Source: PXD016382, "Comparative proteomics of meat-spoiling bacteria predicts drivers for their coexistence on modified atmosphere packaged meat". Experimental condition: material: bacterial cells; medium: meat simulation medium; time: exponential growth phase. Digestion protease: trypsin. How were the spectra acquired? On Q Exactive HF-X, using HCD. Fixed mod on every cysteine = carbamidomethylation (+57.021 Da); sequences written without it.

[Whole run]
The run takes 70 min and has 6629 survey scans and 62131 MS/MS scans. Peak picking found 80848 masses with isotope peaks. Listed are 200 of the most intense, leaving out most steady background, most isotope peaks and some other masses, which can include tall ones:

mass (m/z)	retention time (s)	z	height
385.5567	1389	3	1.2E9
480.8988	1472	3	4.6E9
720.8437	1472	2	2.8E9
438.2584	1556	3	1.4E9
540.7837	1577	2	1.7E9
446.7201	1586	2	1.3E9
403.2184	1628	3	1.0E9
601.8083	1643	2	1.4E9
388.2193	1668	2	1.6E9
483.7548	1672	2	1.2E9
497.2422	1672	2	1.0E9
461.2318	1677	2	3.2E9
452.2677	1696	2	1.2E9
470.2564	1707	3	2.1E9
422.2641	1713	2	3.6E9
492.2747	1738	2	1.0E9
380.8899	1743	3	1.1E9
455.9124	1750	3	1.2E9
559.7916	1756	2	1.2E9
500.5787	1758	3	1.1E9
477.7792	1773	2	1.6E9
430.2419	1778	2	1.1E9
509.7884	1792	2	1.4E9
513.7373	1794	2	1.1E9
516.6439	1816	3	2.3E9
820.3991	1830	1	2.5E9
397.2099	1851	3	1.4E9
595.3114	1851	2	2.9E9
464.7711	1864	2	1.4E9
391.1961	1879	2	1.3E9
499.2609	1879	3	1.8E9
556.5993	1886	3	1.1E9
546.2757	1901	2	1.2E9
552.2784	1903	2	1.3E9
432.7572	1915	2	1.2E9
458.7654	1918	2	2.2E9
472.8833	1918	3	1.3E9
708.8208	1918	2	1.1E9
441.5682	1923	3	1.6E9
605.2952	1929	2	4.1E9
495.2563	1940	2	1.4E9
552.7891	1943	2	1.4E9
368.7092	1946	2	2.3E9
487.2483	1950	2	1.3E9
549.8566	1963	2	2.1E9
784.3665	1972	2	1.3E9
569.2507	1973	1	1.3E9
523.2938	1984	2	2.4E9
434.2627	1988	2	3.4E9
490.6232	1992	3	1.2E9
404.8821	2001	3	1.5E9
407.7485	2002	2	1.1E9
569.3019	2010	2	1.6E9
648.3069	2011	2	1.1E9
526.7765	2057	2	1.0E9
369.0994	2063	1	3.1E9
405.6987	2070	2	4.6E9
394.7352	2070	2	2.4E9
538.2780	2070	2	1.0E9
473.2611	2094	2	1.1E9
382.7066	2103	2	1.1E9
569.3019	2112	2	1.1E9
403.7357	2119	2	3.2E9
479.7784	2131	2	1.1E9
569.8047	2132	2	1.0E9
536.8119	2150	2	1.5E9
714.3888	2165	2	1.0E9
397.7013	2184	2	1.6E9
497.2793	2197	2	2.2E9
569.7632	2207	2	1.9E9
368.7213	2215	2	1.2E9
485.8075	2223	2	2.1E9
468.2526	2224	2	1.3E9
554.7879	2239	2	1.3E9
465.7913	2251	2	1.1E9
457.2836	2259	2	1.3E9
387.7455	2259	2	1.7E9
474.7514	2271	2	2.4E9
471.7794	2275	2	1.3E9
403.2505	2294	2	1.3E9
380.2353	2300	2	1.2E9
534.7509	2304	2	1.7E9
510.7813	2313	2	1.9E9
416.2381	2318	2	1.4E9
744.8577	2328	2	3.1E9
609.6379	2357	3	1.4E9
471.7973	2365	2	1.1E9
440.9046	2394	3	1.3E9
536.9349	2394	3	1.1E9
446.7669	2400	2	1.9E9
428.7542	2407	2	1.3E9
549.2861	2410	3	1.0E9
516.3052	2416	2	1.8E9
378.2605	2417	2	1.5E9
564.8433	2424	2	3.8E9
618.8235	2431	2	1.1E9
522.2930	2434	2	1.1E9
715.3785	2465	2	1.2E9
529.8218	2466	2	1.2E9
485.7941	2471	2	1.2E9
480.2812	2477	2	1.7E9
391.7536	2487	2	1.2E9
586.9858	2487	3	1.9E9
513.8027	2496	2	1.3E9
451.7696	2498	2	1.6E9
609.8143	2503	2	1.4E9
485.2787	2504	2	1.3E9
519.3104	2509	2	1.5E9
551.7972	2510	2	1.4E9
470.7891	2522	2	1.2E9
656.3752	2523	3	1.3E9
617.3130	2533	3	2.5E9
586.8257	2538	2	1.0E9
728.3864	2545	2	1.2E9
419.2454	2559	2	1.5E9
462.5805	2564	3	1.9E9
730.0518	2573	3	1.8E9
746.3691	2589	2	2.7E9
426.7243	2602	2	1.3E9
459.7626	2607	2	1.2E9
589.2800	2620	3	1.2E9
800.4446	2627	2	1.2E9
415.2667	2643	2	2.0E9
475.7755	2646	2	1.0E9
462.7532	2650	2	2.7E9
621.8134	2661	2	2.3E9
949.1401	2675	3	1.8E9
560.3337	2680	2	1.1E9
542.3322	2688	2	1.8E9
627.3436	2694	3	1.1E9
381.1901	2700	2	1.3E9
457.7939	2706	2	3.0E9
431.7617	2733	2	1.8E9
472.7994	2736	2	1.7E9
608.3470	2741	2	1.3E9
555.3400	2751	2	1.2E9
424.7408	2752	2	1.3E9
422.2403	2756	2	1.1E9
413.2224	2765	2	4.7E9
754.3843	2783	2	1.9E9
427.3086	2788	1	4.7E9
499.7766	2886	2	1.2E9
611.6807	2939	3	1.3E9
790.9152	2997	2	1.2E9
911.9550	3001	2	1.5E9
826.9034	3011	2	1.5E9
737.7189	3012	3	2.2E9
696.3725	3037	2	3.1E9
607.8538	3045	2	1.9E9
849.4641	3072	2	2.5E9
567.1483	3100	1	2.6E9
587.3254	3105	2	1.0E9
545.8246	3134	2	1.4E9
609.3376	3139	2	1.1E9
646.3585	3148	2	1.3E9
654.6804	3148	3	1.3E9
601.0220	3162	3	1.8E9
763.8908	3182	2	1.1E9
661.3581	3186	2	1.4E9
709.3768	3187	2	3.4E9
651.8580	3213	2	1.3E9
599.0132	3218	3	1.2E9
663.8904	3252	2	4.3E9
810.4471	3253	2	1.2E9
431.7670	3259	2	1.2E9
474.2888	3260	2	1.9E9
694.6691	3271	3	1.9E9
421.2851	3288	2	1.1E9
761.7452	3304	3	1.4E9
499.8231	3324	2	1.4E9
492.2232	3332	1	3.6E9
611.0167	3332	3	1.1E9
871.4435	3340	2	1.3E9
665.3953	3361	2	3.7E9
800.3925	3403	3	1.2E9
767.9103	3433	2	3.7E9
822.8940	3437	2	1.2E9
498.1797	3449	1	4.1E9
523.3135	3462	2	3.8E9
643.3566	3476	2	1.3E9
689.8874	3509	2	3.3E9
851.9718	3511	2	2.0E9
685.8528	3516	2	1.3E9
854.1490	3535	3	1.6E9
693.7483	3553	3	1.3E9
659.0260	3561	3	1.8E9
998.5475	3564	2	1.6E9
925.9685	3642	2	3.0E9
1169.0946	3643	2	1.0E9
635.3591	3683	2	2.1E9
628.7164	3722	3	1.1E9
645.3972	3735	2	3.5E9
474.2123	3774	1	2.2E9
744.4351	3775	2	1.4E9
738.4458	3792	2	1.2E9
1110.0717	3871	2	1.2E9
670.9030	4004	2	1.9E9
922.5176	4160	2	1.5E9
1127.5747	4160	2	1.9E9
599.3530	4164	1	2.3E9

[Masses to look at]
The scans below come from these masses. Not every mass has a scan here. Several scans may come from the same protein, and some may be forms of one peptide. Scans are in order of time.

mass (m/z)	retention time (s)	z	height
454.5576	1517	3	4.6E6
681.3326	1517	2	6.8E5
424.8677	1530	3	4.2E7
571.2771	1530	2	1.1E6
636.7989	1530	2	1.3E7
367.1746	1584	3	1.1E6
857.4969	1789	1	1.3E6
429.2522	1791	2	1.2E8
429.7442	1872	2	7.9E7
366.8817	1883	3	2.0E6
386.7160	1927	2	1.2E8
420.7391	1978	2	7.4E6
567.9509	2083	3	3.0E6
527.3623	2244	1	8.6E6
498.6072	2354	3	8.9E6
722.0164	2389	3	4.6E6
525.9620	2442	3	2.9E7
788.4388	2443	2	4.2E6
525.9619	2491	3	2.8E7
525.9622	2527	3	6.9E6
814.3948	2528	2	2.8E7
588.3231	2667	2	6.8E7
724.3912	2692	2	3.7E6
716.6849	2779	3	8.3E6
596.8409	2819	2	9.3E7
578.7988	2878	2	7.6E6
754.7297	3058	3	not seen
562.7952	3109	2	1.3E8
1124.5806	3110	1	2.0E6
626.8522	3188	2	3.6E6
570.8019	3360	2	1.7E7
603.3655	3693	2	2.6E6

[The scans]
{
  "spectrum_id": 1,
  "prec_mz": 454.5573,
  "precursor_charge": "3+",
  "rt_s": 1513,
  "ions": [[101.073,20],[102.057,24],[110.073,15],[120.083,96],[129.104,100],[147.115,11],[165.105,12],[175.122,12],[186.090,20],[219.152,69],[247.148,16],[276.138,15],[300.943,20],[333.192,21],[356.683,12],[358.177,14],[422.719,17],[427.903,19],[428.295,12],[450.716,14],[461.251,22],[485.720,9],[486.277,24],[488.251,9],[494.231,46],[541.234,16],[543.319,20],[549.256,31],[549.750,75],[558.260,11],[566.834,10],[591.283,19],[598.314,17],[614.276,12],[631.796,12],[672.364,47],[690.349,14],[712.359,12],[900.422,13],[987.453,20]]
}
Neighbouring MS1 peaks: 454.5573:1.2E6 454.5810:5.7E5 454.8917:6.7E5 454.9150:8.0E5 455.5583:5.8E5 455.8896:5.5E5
Rank 1: VFQSGMNHQASR
Chance of being right: 99%
Other contenders: none in contention
Assigned peaks:
101.073 → imm. Q
110.073 → imm. H
120.083 → imm. F
175.122 → y1
219.152 → a2
247.148 → b2
276.138 → FQ internal
333.192 → y3
356.683 → y6^2+
358.177 → b3-NH3
450.716 → y8^2+
461.251 → y4
485.720 → y9-NH3^2+
494.231 → y9^2+
549.256 → y10-H2O^2+
549.750 → y10-NH3^2+
558.260 → y10^2+
598.314 → y5
631.796 → y11^2+
712.359 → y6
900.422 → y8
987.453 → y9

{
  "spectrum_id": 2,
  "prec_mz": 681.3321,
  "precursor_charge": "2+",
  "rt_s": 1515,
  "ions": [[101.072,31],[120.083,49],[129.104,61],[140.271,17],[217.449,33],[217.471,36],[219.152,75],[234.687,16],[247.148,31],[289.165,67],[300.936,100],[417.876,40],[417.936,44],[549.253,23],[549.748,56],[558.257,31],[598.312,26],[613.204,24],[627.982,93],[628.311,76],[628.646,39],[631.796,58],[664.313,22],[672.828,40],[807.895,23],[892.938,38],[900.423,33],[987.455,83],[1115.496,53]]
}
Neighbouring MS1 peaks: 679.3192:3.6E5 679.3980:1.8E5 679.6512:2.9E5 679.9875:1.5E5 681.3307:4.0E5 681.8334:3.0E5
Same neutral mass as scan 1, in a different charge state and at about the same time. Recurring here: that scan's b2, y5, y8, y9, y10^2+ and y11^2+.
Rank 1: VFQSGMNHQASR
Chance of being right: 90%
Other contenders: none in contention
Assigned peaks:
101.072 → imm. Q
120.083 → imm. F
219.152 → a2
247.148 → b2
549.253 → y10-H2O^2+
549.748 → y10-NH3^2+
558.257 → y10^2+
598.312 → y5
631.796 → y11^2+
672.828 → prec-NH3^2+
900.423 → y8
987.455 → y9

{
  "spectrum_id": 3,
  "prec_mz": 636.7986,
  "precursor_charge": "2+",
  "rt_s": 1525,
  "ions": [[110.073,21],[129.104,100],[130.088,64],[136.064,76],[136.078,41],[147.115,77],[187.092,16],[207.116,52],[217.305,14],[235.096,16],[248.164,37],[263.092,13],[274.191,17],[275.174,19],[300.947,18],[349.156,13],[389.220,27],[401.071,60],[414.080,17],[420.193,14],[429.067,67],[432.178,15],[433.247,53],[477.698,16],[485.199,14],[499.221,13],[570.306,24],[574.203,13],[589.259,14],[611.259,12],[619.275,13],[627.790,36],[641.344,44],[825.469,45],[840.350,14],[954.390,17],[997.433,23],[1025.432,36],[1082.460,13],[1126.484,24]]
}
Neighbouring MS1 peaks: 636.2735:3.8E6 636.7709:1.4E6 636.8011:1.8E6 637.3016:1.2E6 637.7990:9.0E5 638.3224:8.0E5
Rank 1: MMYREENATK
Chance of being right: 99%
Other contenders: none in contention
Assigned peaks:
129.104 → y1-H2O
130.088 → y1-NH3
136.078 → imm. Y
147.115 → y1
235.096 → a2
248.164 → y2
263.092 → b2
433.247 → y4
477.698 → b7^2+
627.790 → prec-H2O^2+
840.350 → b6
954.390 → b7
997.433 → a8
1025.432 → b8
1126.484 → b9

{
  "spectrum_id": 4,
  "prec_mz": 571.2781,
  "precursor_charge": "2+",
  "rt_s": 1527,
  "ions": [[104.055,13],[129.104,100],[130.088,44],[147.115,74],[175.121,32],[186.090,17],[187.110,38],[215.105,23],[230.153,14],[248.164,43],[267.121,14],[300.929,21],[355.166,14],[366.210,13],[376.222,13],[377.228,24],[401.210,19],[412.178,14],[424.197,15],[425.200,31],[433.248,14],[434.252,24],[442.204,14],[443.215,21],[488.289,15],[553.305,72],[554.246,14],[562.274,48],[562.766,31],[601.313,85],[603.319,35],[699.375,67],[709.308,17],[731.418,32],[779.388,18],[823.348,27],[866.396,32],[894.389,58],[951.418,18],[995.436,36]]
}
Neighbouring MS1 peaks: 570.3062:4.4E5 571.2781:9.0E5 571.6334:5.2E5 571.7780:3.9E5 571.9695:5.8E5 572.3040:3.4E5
Against scan 3, this peptide measures about 131.04 Da lighter. The two peak together, so the shorter may have broken off the longer in the ion source. Shared peaks include that scan's y1, y2 and y4. Moved by the same mass, divided by the ion's charge: scan 3's b6 to 709.308 (b5 here), b7 to 823.348 (b6 here), b7^2+ to 412.178 (b6^2+ here), b8 to 894.389 (b7 here), b9 to 995.436 (b8 here).
Rank 1: MYREENATK
Chance of being right: 99%
Other contenders: none in contention
Assigned peaks:
104.055 → imm. M
129.104 → y1-H2O
130.088 → y1-NH3
147.115 → y1
230.153 → y2-H2O
248.164 → y2
267.121 → a2
412.178 → b6^2+
433.248 → y4
562.274 → prec-H2O^2+
562.766 → prec-NH3^2+
709.308 → b5
823.348 → b6
866.396 → a7
894.389 → b7
995.436 → b8

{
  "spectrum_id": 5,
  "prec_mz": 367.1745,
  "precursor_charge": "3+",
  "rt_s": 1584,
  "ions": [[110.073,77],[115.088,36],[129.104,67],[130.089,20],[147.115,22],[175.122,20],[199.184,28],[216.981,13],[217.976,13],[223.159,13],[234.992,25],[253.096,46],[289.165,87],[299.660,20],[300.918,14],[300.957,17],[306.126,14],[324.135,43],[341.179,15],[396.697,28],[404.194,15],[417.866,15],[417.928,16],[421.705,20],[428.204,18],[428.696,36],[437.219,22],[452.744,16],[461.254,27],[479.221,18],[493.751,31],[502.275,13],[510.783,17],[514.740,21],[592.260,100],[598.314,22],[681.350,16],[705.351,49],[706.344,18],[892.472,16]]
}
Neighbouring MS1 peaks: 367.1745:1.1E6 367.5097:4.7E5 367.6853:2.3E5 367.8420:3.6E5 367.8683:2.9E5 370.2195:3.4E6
Rank 1: AADHIGMDNR
Chance of being right: 99%
Other contenders: none in contention
Assigned peaks:
110.073 → imm. H
115.088 → a2
175.122 → y1
289.165 → y2
324.135 → ADH internal
404.194 → y3
421.705 → y7^2+
437.219 → ADHI internal
479.221 → y8^2+
514.740 → y9^2+
592.260 → y5
705.351 → y6

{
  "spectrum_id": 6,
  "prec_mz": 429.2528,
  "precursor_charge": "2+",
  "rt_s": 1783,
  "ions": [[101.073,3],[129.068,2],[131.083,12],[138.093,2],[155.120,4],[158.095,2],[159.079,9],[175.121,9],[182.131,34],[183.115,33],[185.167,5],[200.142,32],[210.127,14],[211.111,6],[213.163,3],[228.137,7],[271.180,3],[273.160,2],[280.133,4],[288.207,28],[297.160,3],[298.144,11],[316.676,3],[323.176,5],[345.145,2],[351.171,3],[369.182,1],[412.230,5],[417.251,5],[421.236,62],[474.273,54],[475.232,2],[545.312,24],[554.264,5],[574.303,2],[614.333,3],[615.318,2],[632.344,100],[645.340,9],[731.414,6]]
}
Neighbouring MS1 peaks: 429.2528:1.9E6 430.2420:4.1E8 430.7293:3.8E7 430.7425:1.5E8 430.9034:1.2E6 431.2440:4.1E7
Rank 1: VLAVENGR
Chance of being right: 85%
Other contenders: none in contention
Assigned peaks:
158.095 → y1-NH3
175.121 → y1
185.167 → a2
213.163 → b2
323.176 → y6^2+
475.232 → y4
574.303 → y5
645.340 → y6

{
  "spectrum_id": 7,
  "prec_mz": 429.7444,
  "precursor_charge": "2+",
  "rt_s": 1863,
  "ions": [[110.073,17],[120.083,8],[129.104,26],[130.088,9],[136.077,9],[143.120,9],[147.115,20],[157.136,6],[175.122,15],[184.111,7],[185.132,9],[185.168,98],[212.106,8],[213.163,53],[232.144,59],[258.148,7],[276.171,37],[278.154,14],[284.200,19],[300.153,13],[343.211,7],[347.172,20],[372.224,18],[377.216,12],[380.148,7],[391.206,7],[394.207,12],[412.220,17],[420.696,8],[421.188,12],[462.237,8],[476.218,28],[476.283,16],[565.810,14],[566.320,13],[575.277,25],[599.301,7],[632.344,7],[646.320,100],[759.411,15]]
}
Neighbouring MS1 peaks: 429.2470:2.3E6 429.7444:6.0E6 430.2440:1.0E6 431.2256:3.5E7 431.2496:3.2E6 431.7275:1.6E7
Compared with scan 6, this peptide measures about 0.98 Da heavier. Shared peaks include that scan's b2 and y1. Moved by the same mass: that scan's y4 to 476.218, y6 to 646.320.
Rank 1: VLAVEN[Deamidated]GR
Chance of being right: 99%
Other contenders: none in contention
Assigned peaks:
157.136 → LA-CO internal
175.122 → y1
185.132 → LA internal
185.168 → a2
213.163 → b2
232.144 → y2
284.200 → b3
347.172 → y3
476.218 → y4
646.320 → y6
759.411 → y7

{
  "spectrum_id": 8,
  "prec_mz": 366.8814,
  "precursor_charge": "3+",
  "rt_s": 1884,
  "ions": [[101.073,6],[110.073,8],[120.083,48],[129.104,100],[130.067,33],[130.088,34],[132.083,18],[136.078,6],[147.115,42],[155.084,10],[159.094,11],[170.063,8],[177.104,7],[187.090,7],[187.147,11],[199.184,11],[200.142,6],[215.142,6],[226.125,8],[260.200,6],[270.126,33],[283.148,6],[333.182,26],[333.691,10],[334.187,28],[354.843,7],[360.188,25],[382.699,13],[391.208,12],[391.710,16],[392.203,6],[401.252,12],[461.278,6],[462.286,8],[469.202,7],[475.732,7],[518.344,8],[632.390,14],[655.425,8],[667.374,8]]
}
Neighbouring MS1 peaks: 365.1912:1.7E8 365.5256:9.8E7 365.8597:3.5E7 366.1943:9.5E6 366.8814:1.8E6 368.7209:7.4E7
Rank 1: EADKPANLIK
Chance of being right: 90%
Other contenders: none in contention
Assigned peaks:
130.088 → y1-NH3
147.115 → y1
187.147 → y3^2+
260.200 → y2
655.425 → y6

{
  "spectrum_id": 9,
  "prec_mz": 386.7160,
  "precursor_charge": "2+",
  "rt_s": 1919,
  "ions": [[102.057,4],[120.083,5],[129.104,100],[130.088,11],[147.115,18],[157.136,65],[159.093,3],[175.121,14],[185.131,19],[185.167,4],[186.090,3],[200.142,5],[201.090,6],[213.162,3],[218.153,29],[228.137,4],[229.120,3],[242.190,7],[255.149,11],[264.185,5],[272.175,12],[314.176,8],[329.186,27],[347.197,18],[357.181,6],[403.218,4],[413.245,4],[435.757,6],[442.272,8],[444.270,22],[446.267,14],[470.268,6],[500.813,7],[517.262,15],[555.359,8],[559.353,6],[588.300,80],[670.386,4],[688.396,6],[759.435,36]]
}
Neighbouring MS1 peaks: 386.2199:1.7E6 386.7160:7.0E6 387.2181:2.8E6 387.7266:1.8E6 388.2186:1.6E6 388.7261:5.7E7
Rank 1: AIANMPR
Chance of being right: 99%
Other contenders: none in contention
Assigned peaks:
157.136 → a2
175.121 → y1
185.131 → b2
255.149 → y2-NH3
272.175 → y2
403.218 → y3
517.262 → y4
588.300 → y5

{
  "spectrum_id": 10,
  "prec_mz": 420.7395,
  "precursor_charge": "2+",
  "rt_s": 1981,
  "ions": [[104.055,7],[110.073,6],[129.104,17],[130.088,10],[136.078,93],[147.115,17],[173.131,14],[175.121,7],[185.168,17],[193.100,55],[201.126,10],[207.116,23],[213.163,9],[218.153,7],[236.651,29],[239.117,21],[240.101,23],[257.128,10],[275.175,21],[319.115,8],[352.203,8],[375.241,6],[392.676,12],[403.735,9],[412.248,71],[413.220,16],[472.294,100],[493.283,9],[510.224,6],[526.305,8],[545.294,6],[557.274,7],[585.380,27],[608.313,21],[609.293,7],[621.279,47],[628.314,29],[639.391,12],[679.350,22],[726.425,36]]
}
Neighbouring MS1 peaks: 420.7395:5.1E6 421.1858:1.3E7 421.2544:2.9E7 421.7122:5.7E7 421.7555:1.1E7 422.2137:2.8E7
Rank 1: VLAVEN[Ammonia-loss]GR
Chance of being right: 25%
Other contenders: none in contention
Assigned peaks:
175.121 → y1
185.168 → a2
213.163 → b2
557.274 → y5
628.314 → y6

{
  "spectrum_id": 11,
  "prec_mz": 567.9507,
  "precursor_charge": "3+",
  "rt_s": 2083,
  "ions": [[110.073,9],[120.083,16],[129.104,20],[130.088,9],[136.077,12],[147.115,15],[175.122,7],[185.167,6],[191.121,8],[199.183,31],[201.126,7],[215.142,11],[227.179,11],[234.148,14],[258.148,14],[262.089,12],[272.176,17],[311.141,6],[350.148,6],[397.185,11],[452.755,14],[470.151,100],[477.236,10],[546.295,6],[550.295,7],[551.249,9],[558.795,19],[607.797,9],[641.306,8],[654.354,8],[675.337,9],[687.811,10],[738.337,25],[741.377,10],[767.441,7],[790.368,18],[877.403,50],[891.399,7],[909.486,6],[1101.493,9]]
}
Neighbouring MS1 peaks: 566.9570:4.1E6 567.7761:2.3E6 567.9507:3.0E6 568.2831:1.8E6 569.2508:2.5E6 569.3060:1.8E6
Rank 1: LLTCIDSEHQTGAEK
Chance of being right: 90%
Other contenders: none in contention
Assigned peaks:
110.073 → imm. H
129.104 → y1-H2O
130.088 → y1-NH3
147.115 → y1
199.183 → a2
227.179 → b2
258.148 → y2-H2O
551.249 → y10^2+
607.797 → y11^2+
641.306 → b11-NH3^2+
687.811 → y12^2+
738.337 → y13^2+
1101.493 → y10

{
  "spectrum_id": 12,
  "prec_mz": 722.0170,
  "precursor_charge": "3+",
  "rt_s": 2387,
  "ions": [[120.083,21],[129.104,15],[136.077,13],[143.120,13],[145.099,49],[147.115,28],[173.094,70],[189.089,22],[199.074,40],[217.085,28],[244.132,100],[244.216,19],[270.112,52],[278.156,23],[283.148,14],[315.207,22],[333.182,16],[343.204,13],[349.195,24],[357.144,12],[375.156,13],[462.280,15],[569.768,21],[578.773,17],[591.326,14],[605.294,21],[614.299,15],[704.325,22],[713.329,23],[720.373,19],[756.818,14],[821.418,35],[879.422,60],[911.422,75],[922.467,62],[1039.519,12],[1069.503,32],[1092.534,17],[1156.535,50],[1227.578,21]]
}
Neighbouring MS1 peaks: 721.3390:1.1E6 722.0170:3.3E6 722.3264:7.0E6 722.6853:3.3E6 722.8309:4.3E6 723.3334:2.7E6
Rank 1: TAAVPIVHM[Oxidation]M[Oxidation]DTAAEEGNFK
Chance of being right: 90%
Other contenders: none in contention
Assigned peaks:
120.083 → imm. F
129.104 → y1-H2O
145.099 → a2
147.115 → y1
173.094 → b2
244.132 → b3
315.207 → a4
343.204 → b4
756.818 → y13^2+
879.422 → y16-CH4SO^2+
911.422 → y16^2+
Probable co-eluting peptide: DTASM[Oxidation]TTEELAMK, charge 2, m/z 722.33; its peaks: b2 217.085, y2 278.156, y3 349.195, b4 375.156, y4 462.280, y5 591.326, y6 720.373, y7 821.418, y8 922.467, y9 1069.503, y10 1156.535, y11 1227.578

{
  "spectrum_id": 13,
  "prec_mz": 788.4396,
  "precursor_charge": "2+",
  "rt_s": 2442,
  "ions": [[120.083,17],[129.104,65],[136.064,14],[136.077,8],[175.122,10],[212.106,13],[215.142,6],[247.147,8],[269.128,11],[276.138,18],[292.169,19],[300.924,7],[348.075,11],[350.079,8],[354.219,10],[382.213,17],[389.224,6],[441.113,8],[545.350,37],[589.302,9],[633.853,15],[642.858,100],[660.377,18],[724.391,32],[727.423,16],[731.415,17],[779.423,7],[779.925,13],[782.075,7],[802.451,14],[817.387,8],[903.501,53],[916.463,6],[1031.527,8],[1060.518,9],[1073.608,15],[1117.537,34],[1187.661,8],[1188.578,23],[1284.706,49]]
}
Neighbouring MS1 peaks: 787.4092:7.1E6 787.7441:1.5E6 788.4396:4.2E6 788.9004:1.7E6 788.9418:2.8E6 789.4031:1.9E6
Rank 1: KYPNGITAAN[Deamidated]GLTVR
Chance of being right: 99%
Other contenders: none in contention
Assigned peaks:
136.077 → imm. Y
175.122 → y1
212.106 → PN internal
215.142 → IT internal
269.128 → PNG internal
292.169 → b2
382.213 → PNGI internal
389.224 → b3
545.350 → y5
633.853 → y13-H2O^2+
642.858 → y13^2+
660.377 → y6
724.391 → y14^2+
731.415 → y7
779.925 → prec-NH3^2+
802.451 → y8
903.501 → y9
1031.527 → b10
1073.608 → y11
1187.661 → y12
1284.706 → y13

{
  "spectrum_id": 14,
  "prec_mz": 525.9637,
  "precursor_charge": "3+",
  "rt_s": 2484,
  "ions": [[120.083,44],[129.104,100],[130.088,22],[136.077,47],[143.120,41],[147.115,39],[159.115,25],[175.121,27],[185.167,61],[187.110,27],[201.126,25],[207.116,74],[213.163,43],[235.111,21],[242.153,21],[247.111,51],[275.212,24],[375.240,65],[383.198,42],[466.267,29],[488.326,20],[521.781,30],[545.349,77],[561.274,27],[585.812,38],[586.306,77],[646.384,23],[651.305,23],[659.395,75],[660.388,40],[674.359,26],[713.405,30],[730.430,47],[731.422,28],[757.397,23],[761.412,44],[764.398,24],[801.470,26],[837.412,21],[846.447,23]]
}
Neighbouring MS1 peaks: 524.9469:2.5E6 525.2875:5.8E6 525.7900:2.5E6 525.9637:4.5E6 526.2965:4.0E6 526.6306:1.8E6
Rank 1: KYPN[Deamidated]GITAANGLTVR
Chance of being right: 95%
Other contenders: none in contention
Assigned peaks:
136.077 → imm. Y
175.121 → y1
375.240 → y3
383.198 → PN[Deamidated]GI internal
488.326 → y4
545.349 → y5
561.274 → b5
585.812 → y12-NH3^2+
659.395 → y6
674.359 → b6
713.405 → y7-NH3
730.430 → y7
757.397 → b7-H2O
801.470 → y8
846.447 → b8

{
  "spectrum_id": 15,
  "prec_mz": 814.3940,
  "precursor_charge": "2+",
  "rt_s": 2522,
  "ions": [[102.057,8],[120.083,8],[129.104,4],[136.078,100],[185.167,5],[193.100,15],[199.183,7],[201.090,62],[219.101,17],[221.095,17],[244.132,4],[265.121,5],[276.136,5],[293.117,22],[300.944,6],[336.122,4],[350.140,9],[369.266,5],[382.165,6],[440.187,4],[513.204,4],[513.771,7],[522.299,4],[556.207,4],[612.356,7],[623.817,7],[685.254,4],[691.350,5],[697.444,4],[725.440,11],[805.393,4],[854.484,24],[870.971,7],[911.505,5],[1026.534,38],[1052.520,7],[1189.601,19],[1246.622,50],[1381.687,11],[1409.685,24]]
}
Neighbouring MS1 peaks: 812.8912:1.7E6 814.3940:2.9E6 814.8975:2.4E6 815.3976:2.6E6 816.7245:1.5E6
Rank 1: IVRDQLEGDYGYEA
Chance of being right: 99%
Other contenders: none in contention
Assigned peaks:
102.057 → imm. E
136.078 → imm. Y
185.167 → a2
193.100 → YG-CO internal
201.090 → y2-H2O
219.101 → y2
221.095 → YG internal
265.121 → YE-CO internal
293.117 → YE internal
336.122 → GDY internal
350.140 → GYE internal
369.266 → b3
382.165 → y3
513.204 → YGYE internal
513.771 → b9^2+
612.356 → b5
623.817 → b11^2+
697.444 → a6
725.440 → b6
805.393 → prec-H2O^2+
854.484 → b7
911.505 → b8
1026.534 → b9
1189.601 → b10
1246.622 → b11
1381.687 → a12
1409.685 → b12

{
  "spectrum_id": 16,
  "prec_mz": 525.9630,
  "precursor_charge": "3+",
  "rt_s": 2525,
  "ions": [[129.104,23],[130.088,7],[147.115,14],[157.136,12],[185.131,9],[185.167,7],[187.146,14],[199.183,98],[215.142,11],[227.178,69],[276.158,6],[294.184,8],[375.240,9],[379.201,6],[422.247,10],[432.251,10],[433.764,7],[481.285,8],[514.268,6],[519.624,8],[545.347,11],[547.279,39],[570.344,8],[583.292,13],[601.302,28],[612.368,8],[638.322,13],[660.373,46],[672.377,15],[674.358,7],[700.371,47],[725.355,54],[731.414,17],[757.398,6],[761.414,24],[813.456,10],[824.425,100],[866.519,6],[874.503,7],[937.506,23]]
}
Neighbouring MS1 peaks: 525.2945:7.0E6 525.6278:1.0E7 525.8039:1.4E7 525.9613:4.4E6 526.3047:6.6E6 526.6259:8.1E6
Same neutral mass as scan 13, in a different charge state. Shared peaks include that scan's y5, y6 and y7.
Rank 1: KYPNGITAAN[Deamidated]GLTVR
Chance of being right: 85%
Other contenders: none in contention
Assigned peaks:
375.240 → y3
379.201 → b7-NH3^2+
545.347 → y5
660.373 → y6
731.414 → y7
757.398 → b7-NH3

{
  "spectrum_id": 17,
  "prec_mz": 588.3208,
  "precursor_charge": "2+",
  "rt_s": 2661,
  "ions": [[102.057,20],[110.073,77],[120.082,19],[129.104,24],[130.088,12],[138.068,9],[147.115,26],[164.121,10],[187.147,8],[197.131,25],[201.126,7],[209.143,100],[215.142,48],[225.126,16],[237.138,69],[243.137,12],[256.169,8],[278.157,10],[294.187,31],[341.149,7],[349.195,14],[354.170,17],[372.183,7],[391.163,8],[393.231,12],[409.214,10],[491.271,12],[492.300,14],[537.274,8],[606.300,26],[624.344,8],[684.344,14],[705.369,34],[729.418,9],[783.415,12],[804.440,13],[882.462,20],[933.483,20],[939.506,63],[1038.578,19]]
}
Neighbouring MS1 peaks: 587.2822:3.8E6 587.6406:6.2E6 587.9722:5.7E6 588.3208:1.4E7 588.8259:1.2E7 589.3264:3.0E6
Rank 1: HVGVVFQDFK
Chance of being right: 99%
Other contenders: none in contention
Assigned peaks:
110.073 → imm. H
120.082 → imm. F
129.104 → y1-H2O
130.088 → y1-NH3
147.115 → y1
209.143 → a2
237.138 → b2
256.169 → VGV internal
294.187 → y2
393.231 → b4
409.214 → y3
492.300 → b5
537.274 → y4
684.344 → y5
783.415 → y6
882.462 → b8
939.506 → y8
1038.578 → y9
Probable co-eluting peptide: EIEVVDAAAMK, charge 2, m/z 588.31; its peaks: b2 243.137, y2 278.157, y3 349.195, b3 372.183, y5 491.271, y6 606.300, y7 705.369, y8 804.440, y9 933.483

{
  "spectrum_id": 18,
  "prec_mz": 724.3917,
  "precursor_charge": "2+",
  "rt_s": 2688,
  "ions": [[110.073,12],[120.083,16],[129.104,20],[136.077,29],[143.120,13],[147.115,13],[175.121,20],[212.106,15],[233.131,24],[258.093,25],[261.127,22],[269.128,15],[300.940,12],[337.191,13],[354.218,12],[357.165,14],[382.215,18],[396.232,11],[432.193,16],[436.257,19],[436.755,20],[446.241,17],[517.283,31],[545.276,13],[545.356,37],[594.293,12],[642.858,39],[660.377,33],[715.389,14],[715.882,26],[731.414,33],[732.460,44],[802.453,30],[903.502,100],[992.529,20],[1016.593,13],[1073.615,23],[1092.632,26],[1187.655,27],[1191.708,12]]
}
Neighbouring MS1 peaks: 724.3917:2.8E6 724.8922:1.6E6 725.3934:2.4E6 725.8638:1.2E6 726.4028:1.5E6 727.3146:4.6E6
Compared with scan 13, the neutral mass is about 128.10 Da lighter. Recurring here: scan 13's y1, y6, y7, y8, y9, y11, y12 and y13^2+. Shifted by that mass: scan 13's b3 to 261.127 (b2 here).
Rank 1: YPNGITAAN[Deamidated]GLTVR
Chance of being right: 98%
Other contenders: none in contention
Assigned peaks:
136.077 → imm. Y
175.121 → y1
212.106 → PN internal
233.131 → a2
261.127 → b2
269.128 → PNG internal
357.165 → b3-H2O
382.215 → PNGI internal
432.193 → b4
517.283 → a5
545.276 → b5
642.858 → y13^2+
660.377 → y6
715.389 → prec-H2O^2+
715.882 → prec-NH3^2+
731.414 → y7
802.453 → y8
903.502 → y9
1016.593 → y10
1073.615 → y11
1187.655 → y12

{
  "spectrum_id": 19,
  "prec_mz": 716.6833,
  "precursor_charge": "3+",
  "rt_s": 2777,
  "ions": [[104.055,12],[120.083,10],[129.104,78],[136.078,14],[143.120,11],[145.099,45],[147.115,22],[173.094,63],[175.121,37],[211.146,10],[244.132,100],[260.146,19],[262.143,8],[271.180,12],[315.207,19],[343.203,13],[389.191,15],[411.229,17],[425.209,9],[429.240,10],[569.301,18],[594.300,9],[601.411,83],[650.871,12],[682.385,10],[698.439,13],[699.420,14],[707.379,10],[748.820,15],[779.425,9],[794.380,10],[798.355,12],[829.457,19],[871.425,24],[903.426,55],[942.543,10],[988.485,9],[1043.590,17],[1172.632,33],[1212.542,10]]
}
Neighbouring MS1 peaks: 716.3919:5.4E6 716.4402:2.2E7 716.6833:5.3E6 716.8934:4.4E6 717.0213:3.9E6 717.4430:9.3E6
Against scan 12, the neutral mass is about 16.00 Da lighter. Recurring here: scan 12's b2, b3, b4 and y1. Moved by the same mass, divided by the ion's charge: that scan's y13^2+ to 748.820, y16^2+ to 903.426.
Rank 1: TAAVPIVHM[Oxidation]MDTAAEEGNFK
Chance of being right: 75%
Other contenders: TAAVPIVHMM[Oxidation]DTAAEEGNFK (confidence 15%)
These differ only in where the modification sits.
Assigned peaks, assuming the first:
104.055 → imm. M
120.083 → imm. F
129.104 → y1-H2O
145.099 → a2
147.115 → y1
173.094 → b2
211.146 → PI internal
244.132 → b3
315.207 → a4
343.203 → b4
594.300 → y5
748.820 → y13^2+
794.380 → y7
798.355 → y14^2+
871.425 → y16-CH4SO^2+
903.426 → y16^2+
988.485 → y18^2+
1212.542 → y11
Probable co-eluting peptide: MKETLFLGTYTK, charge 2, m/z 716.39; its peaks: b2 260.146, b3 389.191, y3 411.229, y5 569.301, y6 682.385, y7 829.457, y8 942.543, y9 1043.590, y10 1172.632

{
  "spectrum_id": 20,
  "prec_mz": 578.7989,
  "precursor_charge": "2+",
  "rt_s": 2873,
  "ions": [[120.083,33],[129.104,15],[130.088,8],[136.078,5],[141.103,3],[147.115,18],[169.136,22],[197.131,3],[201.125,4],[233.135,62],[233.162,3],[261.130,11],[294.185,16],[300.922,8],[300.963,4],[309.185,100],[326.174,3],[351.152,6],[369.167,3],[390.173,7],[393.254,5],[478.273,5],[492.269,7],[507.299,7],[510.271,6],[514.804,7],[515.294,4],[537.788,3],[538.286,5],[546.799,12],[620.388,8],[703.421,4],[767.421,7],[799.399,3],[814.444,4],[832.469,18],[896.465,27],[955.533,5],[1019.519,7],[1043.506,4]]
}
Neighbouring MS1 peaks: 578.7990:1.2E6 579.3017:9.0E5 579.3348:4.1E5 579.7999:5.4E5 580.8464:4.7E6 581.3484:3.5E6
Rank 1: M[Oxidation]IEM[Oxidation]LNVFK
Chance of being right: 99%
Other contenders: none in contention
Assigned peaks:
120.083 → imm. F
129.104 → y1-H2O
130.088 → y1-NH3
147.115 → y1
197.131 → b2-CH4SO
233.135 → a2
261.130 → b2
294.185 → y2
326.174 → b3-CH4SO
390.173 → b3
393.254 → y3
507.299 → y4
546.799 → prec-CH4SO^2+
620.388 → y5
703.421 → y6-CH4SO
767.421 → y6
832.469 → y7-CH4SO
896.465 → y7

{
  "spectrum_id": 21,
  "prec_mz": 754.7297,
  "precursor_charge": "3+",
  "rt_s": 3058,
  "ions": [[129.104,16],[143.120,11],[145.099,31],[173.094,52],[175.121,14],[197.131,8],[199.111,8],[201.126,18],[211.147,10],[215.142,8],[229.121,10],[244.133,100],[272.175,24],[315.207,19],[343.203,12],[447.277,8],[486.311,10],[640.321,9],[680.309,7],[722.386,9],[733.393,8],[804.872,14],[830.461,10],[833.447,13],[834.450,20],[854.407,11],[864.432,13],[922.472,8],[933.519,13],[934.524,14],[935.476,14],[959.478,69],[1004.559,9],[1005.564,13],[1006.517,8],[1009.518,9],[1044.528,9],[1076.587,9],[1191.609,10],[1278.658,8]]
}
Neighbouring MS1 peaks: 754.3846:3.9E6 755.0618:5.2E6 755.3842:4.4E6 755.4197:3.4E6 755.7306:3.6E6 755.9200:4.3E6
Rank 1: TAAVPIVHMMDTAAEEGNFKK selected as M+2
Chance of being right: 90%
Other contenders: none in contention
Assigned peaks:
129.104 → y1-H2O
145.099 → a2
173.094 → b2
197.131 → VP internal
211.147 → PI internal
244.133 → b3
315.207 → a4
343.203 → b4
447.277 → PIVH internal
722.386 → y6
804.872 → y14^2+
854.407 → y15^2+
922.472 → y8
959.478 → y17^2+
1044.528 → y19^2+

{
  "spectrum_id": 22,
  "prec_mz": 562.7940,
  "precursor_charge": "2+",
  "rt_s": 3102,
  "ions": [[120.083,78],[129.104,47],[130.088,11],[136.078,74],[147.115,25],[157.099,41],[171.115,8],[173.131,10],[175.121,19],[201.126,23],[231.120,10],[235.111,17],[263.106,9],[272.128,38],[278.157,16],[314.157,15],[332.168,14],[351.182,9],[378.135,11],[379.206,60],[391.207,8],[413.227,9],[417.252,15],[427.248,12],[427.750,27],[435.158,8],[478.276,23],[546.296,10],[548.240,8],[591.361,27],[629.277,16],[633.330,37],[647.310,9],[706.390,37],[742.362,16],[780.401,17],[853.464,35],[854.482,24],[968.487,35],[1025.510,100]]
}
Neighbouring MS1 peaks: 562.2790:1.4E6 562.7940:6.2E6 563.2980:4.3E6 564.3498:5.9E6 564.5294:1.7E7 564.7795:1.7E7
Rank 1: VGDFDLVTMK
Chance of being right: 99%
Other contenders: none in contention
Assigned peaks:
120.083 → imm. F
129.104 → a2
130.088 → y1-NH3
147.115 → y1
157.099 → b2
173.131 → VT-CO internal
201.126 → VT internal
235.111 → DF-CO internal
263.106 → DF internal
272.128 → b3
278.157 → y2
314.157 → VTM-H2O internal
332.168 → VTM internal
378.135 → DFD internal
379.206 → y3
435.158 → GDFD internal
478.276 → y4
591.361 → y5
647.310 → b6
706.390 → y6
853.464 → y7
968.487 → y8
1025.510 → y9

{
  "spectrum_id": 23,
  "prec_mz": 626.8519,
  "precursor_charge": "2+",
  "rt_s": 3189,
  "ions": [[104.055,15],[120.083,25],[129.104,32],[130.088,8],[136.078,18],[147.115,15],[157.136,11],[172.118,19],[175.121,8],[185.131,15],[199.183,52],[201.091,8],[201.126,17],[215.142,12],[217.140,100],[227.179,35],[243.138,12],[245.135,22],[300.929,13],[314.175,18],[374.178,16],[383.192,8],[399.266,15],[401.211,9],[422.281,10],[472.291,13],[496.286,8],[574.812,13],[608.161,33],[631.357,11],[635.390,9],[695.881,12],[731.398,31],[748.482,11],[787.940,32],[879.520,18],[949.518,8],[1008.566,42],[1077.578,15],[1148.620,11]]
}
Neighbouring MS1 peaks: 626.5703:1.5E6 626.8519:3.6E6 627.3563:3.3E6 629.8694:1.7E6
Rank 1: MIEMLNVFKK
Chance of being right: 99%
Other contenders: none in contention
Assigned peaks:
104.055 → imm. M
120.083 → imm. F
129.104 → y1-H2O
130.088 → y1-NH3
147.115 → y1
217.140 → a2
245.135 → b2
374.178 → b3
422.281 → y3
635.390 → y5
748.482 → y6
879.520 → y7
1008.566 → y8

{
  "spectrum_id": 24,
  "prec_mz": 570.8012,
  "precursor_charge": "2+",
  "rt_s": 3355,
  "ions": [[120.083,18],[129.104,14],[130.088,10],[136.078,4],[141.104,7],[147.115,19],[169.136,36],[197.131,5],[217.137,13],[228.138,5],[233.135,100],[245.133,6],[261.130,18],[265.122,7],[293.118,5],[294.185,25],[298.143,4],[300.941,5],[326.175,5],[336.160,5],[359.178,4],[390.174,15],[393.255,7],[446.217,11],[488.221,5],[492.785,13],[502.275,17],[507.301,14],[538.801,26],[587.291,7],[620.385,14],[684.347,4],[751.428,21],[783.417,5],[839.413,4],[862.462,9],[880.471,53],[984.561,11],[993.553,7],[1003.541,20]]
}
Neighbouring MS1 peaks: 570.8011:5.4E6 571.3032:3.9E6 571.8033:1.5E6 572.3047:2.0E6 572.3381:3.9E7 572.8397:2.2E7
Against scan 20, the neutral mass is about 16.00 Da lighter. The peaks in common include that scan's b2, b3, y1, y2, y3, y4 and y5. Moved by the same mass: that scan's y6 to 751.428, y7 to 880.471.
Rank 1: M[Oxidation]IEMLNVFK
Chance of being right: 99%
Other contenders: none in contention
Assigned peaks:
120.083 → imm. F
129.104 → y1-H2O
130.088 → y1-NH3
147.115 → y1
197.131 → b2-CH4SO
228.138 → LN internal
233.135 → a2
245.133 → ML internal
261.130 → b2
294.185 → y2
326.175 → b3-CH4SO
359.178 → MLN internal
390.174 → b3
393.255 → y3
488.221 → EMLN internal
507.301 → y4
538.801 → prec-CH4SO^2+
620.385 → y5
684.347 → b6-CH4SO
751.428 → y6
783.417 → b7-CH4SO
862.462 → y7-H2O
880.471 → y7
993.553 → y8

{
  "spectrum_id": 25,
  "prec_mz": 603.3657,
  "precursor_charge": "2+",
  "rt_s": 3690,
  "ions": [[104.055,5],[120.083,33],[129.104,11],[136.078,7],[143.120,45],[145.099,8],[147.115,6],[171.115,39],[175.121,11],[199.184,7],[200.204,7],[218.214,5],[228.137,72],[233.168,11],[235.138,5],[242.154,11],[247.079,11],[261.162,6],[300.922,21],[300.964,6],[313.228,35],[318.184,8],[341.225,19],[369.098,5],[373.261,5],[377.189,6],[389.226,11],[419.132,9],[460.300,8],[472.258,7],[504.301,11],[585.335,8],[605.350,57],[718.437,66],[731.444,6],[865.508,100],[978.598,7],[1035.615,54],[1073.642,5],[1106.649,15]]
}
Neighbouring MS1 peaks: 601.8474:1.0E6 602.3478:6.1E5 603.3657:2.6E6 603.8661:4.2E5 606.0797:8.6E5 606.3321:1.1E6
Rank 1: VAGLFLTMVVR
Chance of being right: 99%
Other contenders: none in contention
Assigned peaks:
104.055 → imm. M
120.083 → imm. F
143.120 → a2
171.115 → b2
175.121 → y1
228.137 → b3
233.168 → LF-CO internal
242.154 → AGL internal
261.162 → LF internal
313.228 → a4
318.184 → GLF internal
341.225 → b4
373.261 → y3
389.226 → AGLF internal
504.301 → y4
605.350 → y5
718.437 → y6
865.508 → y7
978.598 → y8
1035.615 → y9
1106.649 → y10

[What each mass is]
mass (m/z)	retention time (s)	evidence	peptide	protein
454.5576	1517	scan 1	VFQSGMNHQASR	PRD domain-containing protein (A0AAW9JWL8)
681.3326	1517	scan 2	VFQSGMNHQASR	PRD domain-containing protein (A0AAW9JWL8)
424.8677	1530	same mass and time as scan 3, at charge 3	MMYREENATK	ftsE
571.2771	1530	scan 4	MYREENATK	ftsE
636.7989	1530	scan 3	MMYREENATK	ftsE
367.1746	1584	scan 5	AADHIGMDNR	histidine kinase (A0AAW9K1Y0)
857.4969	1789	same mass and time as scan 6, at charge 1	VLAVENGR	ftsE
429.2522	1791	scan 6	VLAVENGR	ftsE
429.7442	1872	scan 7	VLAVEN[Deamidated]GR	ftsE
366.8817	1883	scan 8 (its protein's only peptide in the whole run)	EADKPANLIK	Cell wall protein (A0AAW9K657) (rests on one peptide)
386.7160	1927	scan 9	AIANMPR	ftsE
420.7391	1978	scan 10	VLAVEN[Ammonia-loss]GR (only a guess)	ftsE, if the peptide is right
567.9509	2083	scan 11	LLTCIDSEHQTGAEK	histidine kinase (A0AAW9K1Y0)
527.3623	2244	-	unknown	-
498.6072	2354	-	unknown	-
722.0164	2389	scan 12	TAAVPIVHM[Oxidation]M[Oxidation]DTAAEEGNFK	PTS mannose/fructose/sorbose transporter subunit IIC (A0AAW9JW93)
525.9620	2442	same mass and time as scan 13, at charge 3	KYPNGITAAN[Deamidated]GLTVR	ftsE
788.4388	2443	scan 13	KYPNGITAAN[Deamidated]GLTVR	ftsE
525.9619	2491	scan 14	KYPN[Deamidated]GITAANGLTVR	ftsE
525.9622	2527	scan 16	KYPNGITAAN[Deamidated]GLTVR	ftsE
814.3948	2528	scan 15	IVRDQLEGDYGYEA	ftsE
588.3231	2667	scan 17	HVGVVFQDFK	ftsE
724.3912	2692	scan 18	YPNGITAAN[Deamidated]GLTVR	ftsE
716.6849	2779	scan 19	TAAVPIVHM[Oxidation]MDTAAEEGNFK (site uncertain)	PTS mannose/fructose/sorbose transporter subunit IIC (A0AAW9JW93)
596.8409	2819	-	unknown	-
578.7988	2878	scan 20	M[Oxidation]IEM[Oxidation]LNVFK	ftsE
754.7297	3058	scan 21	TAAVPIVHMMDTAAEEGNFKK selected as M+2	PTS mannose/fructose/sorbose transporter subunit IIC (A0AAW9JW93)
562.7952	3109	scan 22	VGDFDLVTMK	ftsE
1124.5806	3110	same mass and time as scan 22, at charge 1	VGDFDLVTMK	ftsE
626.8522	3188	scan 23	MIEMLNVFKK	ftsE
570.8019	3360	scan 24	M[Oxidation]IEMLNVFK	ftsE
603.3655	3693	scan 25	VAGLFLTMVVR	PTS mannose/fructose/sorbose transporter subunit IIC (A0AAW9JW93)

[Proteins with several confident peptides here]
- Scans 3, 4, 6, 7, 9, 13, 14, 15, 16, 17, 18, 20, 22, 23 and 24: 11 peptides of Cell division ATP-binding protein FtsE (ftsE, A0AAW9JU31). These scans cover residues 1-24, 47-56, 61-70, 80-89, 151-157 and 207-228 of its 228 residues. Scan 10 may belong here too.
- Scans 5 and 11: 2 peptides of histidine kinase (RAK27_01990, A0AAW9K1Y0). These scans cover residues 228-237 and 251-265 of its 897 residues.
- Scans 12, 19, 21 and 25: 3 peptides of PTS mannose/fructose/sorbose transporter subunit IIC (RAK27_14620, A0AAW9JW93). These scans cover residues 105-136 of its 268 residues.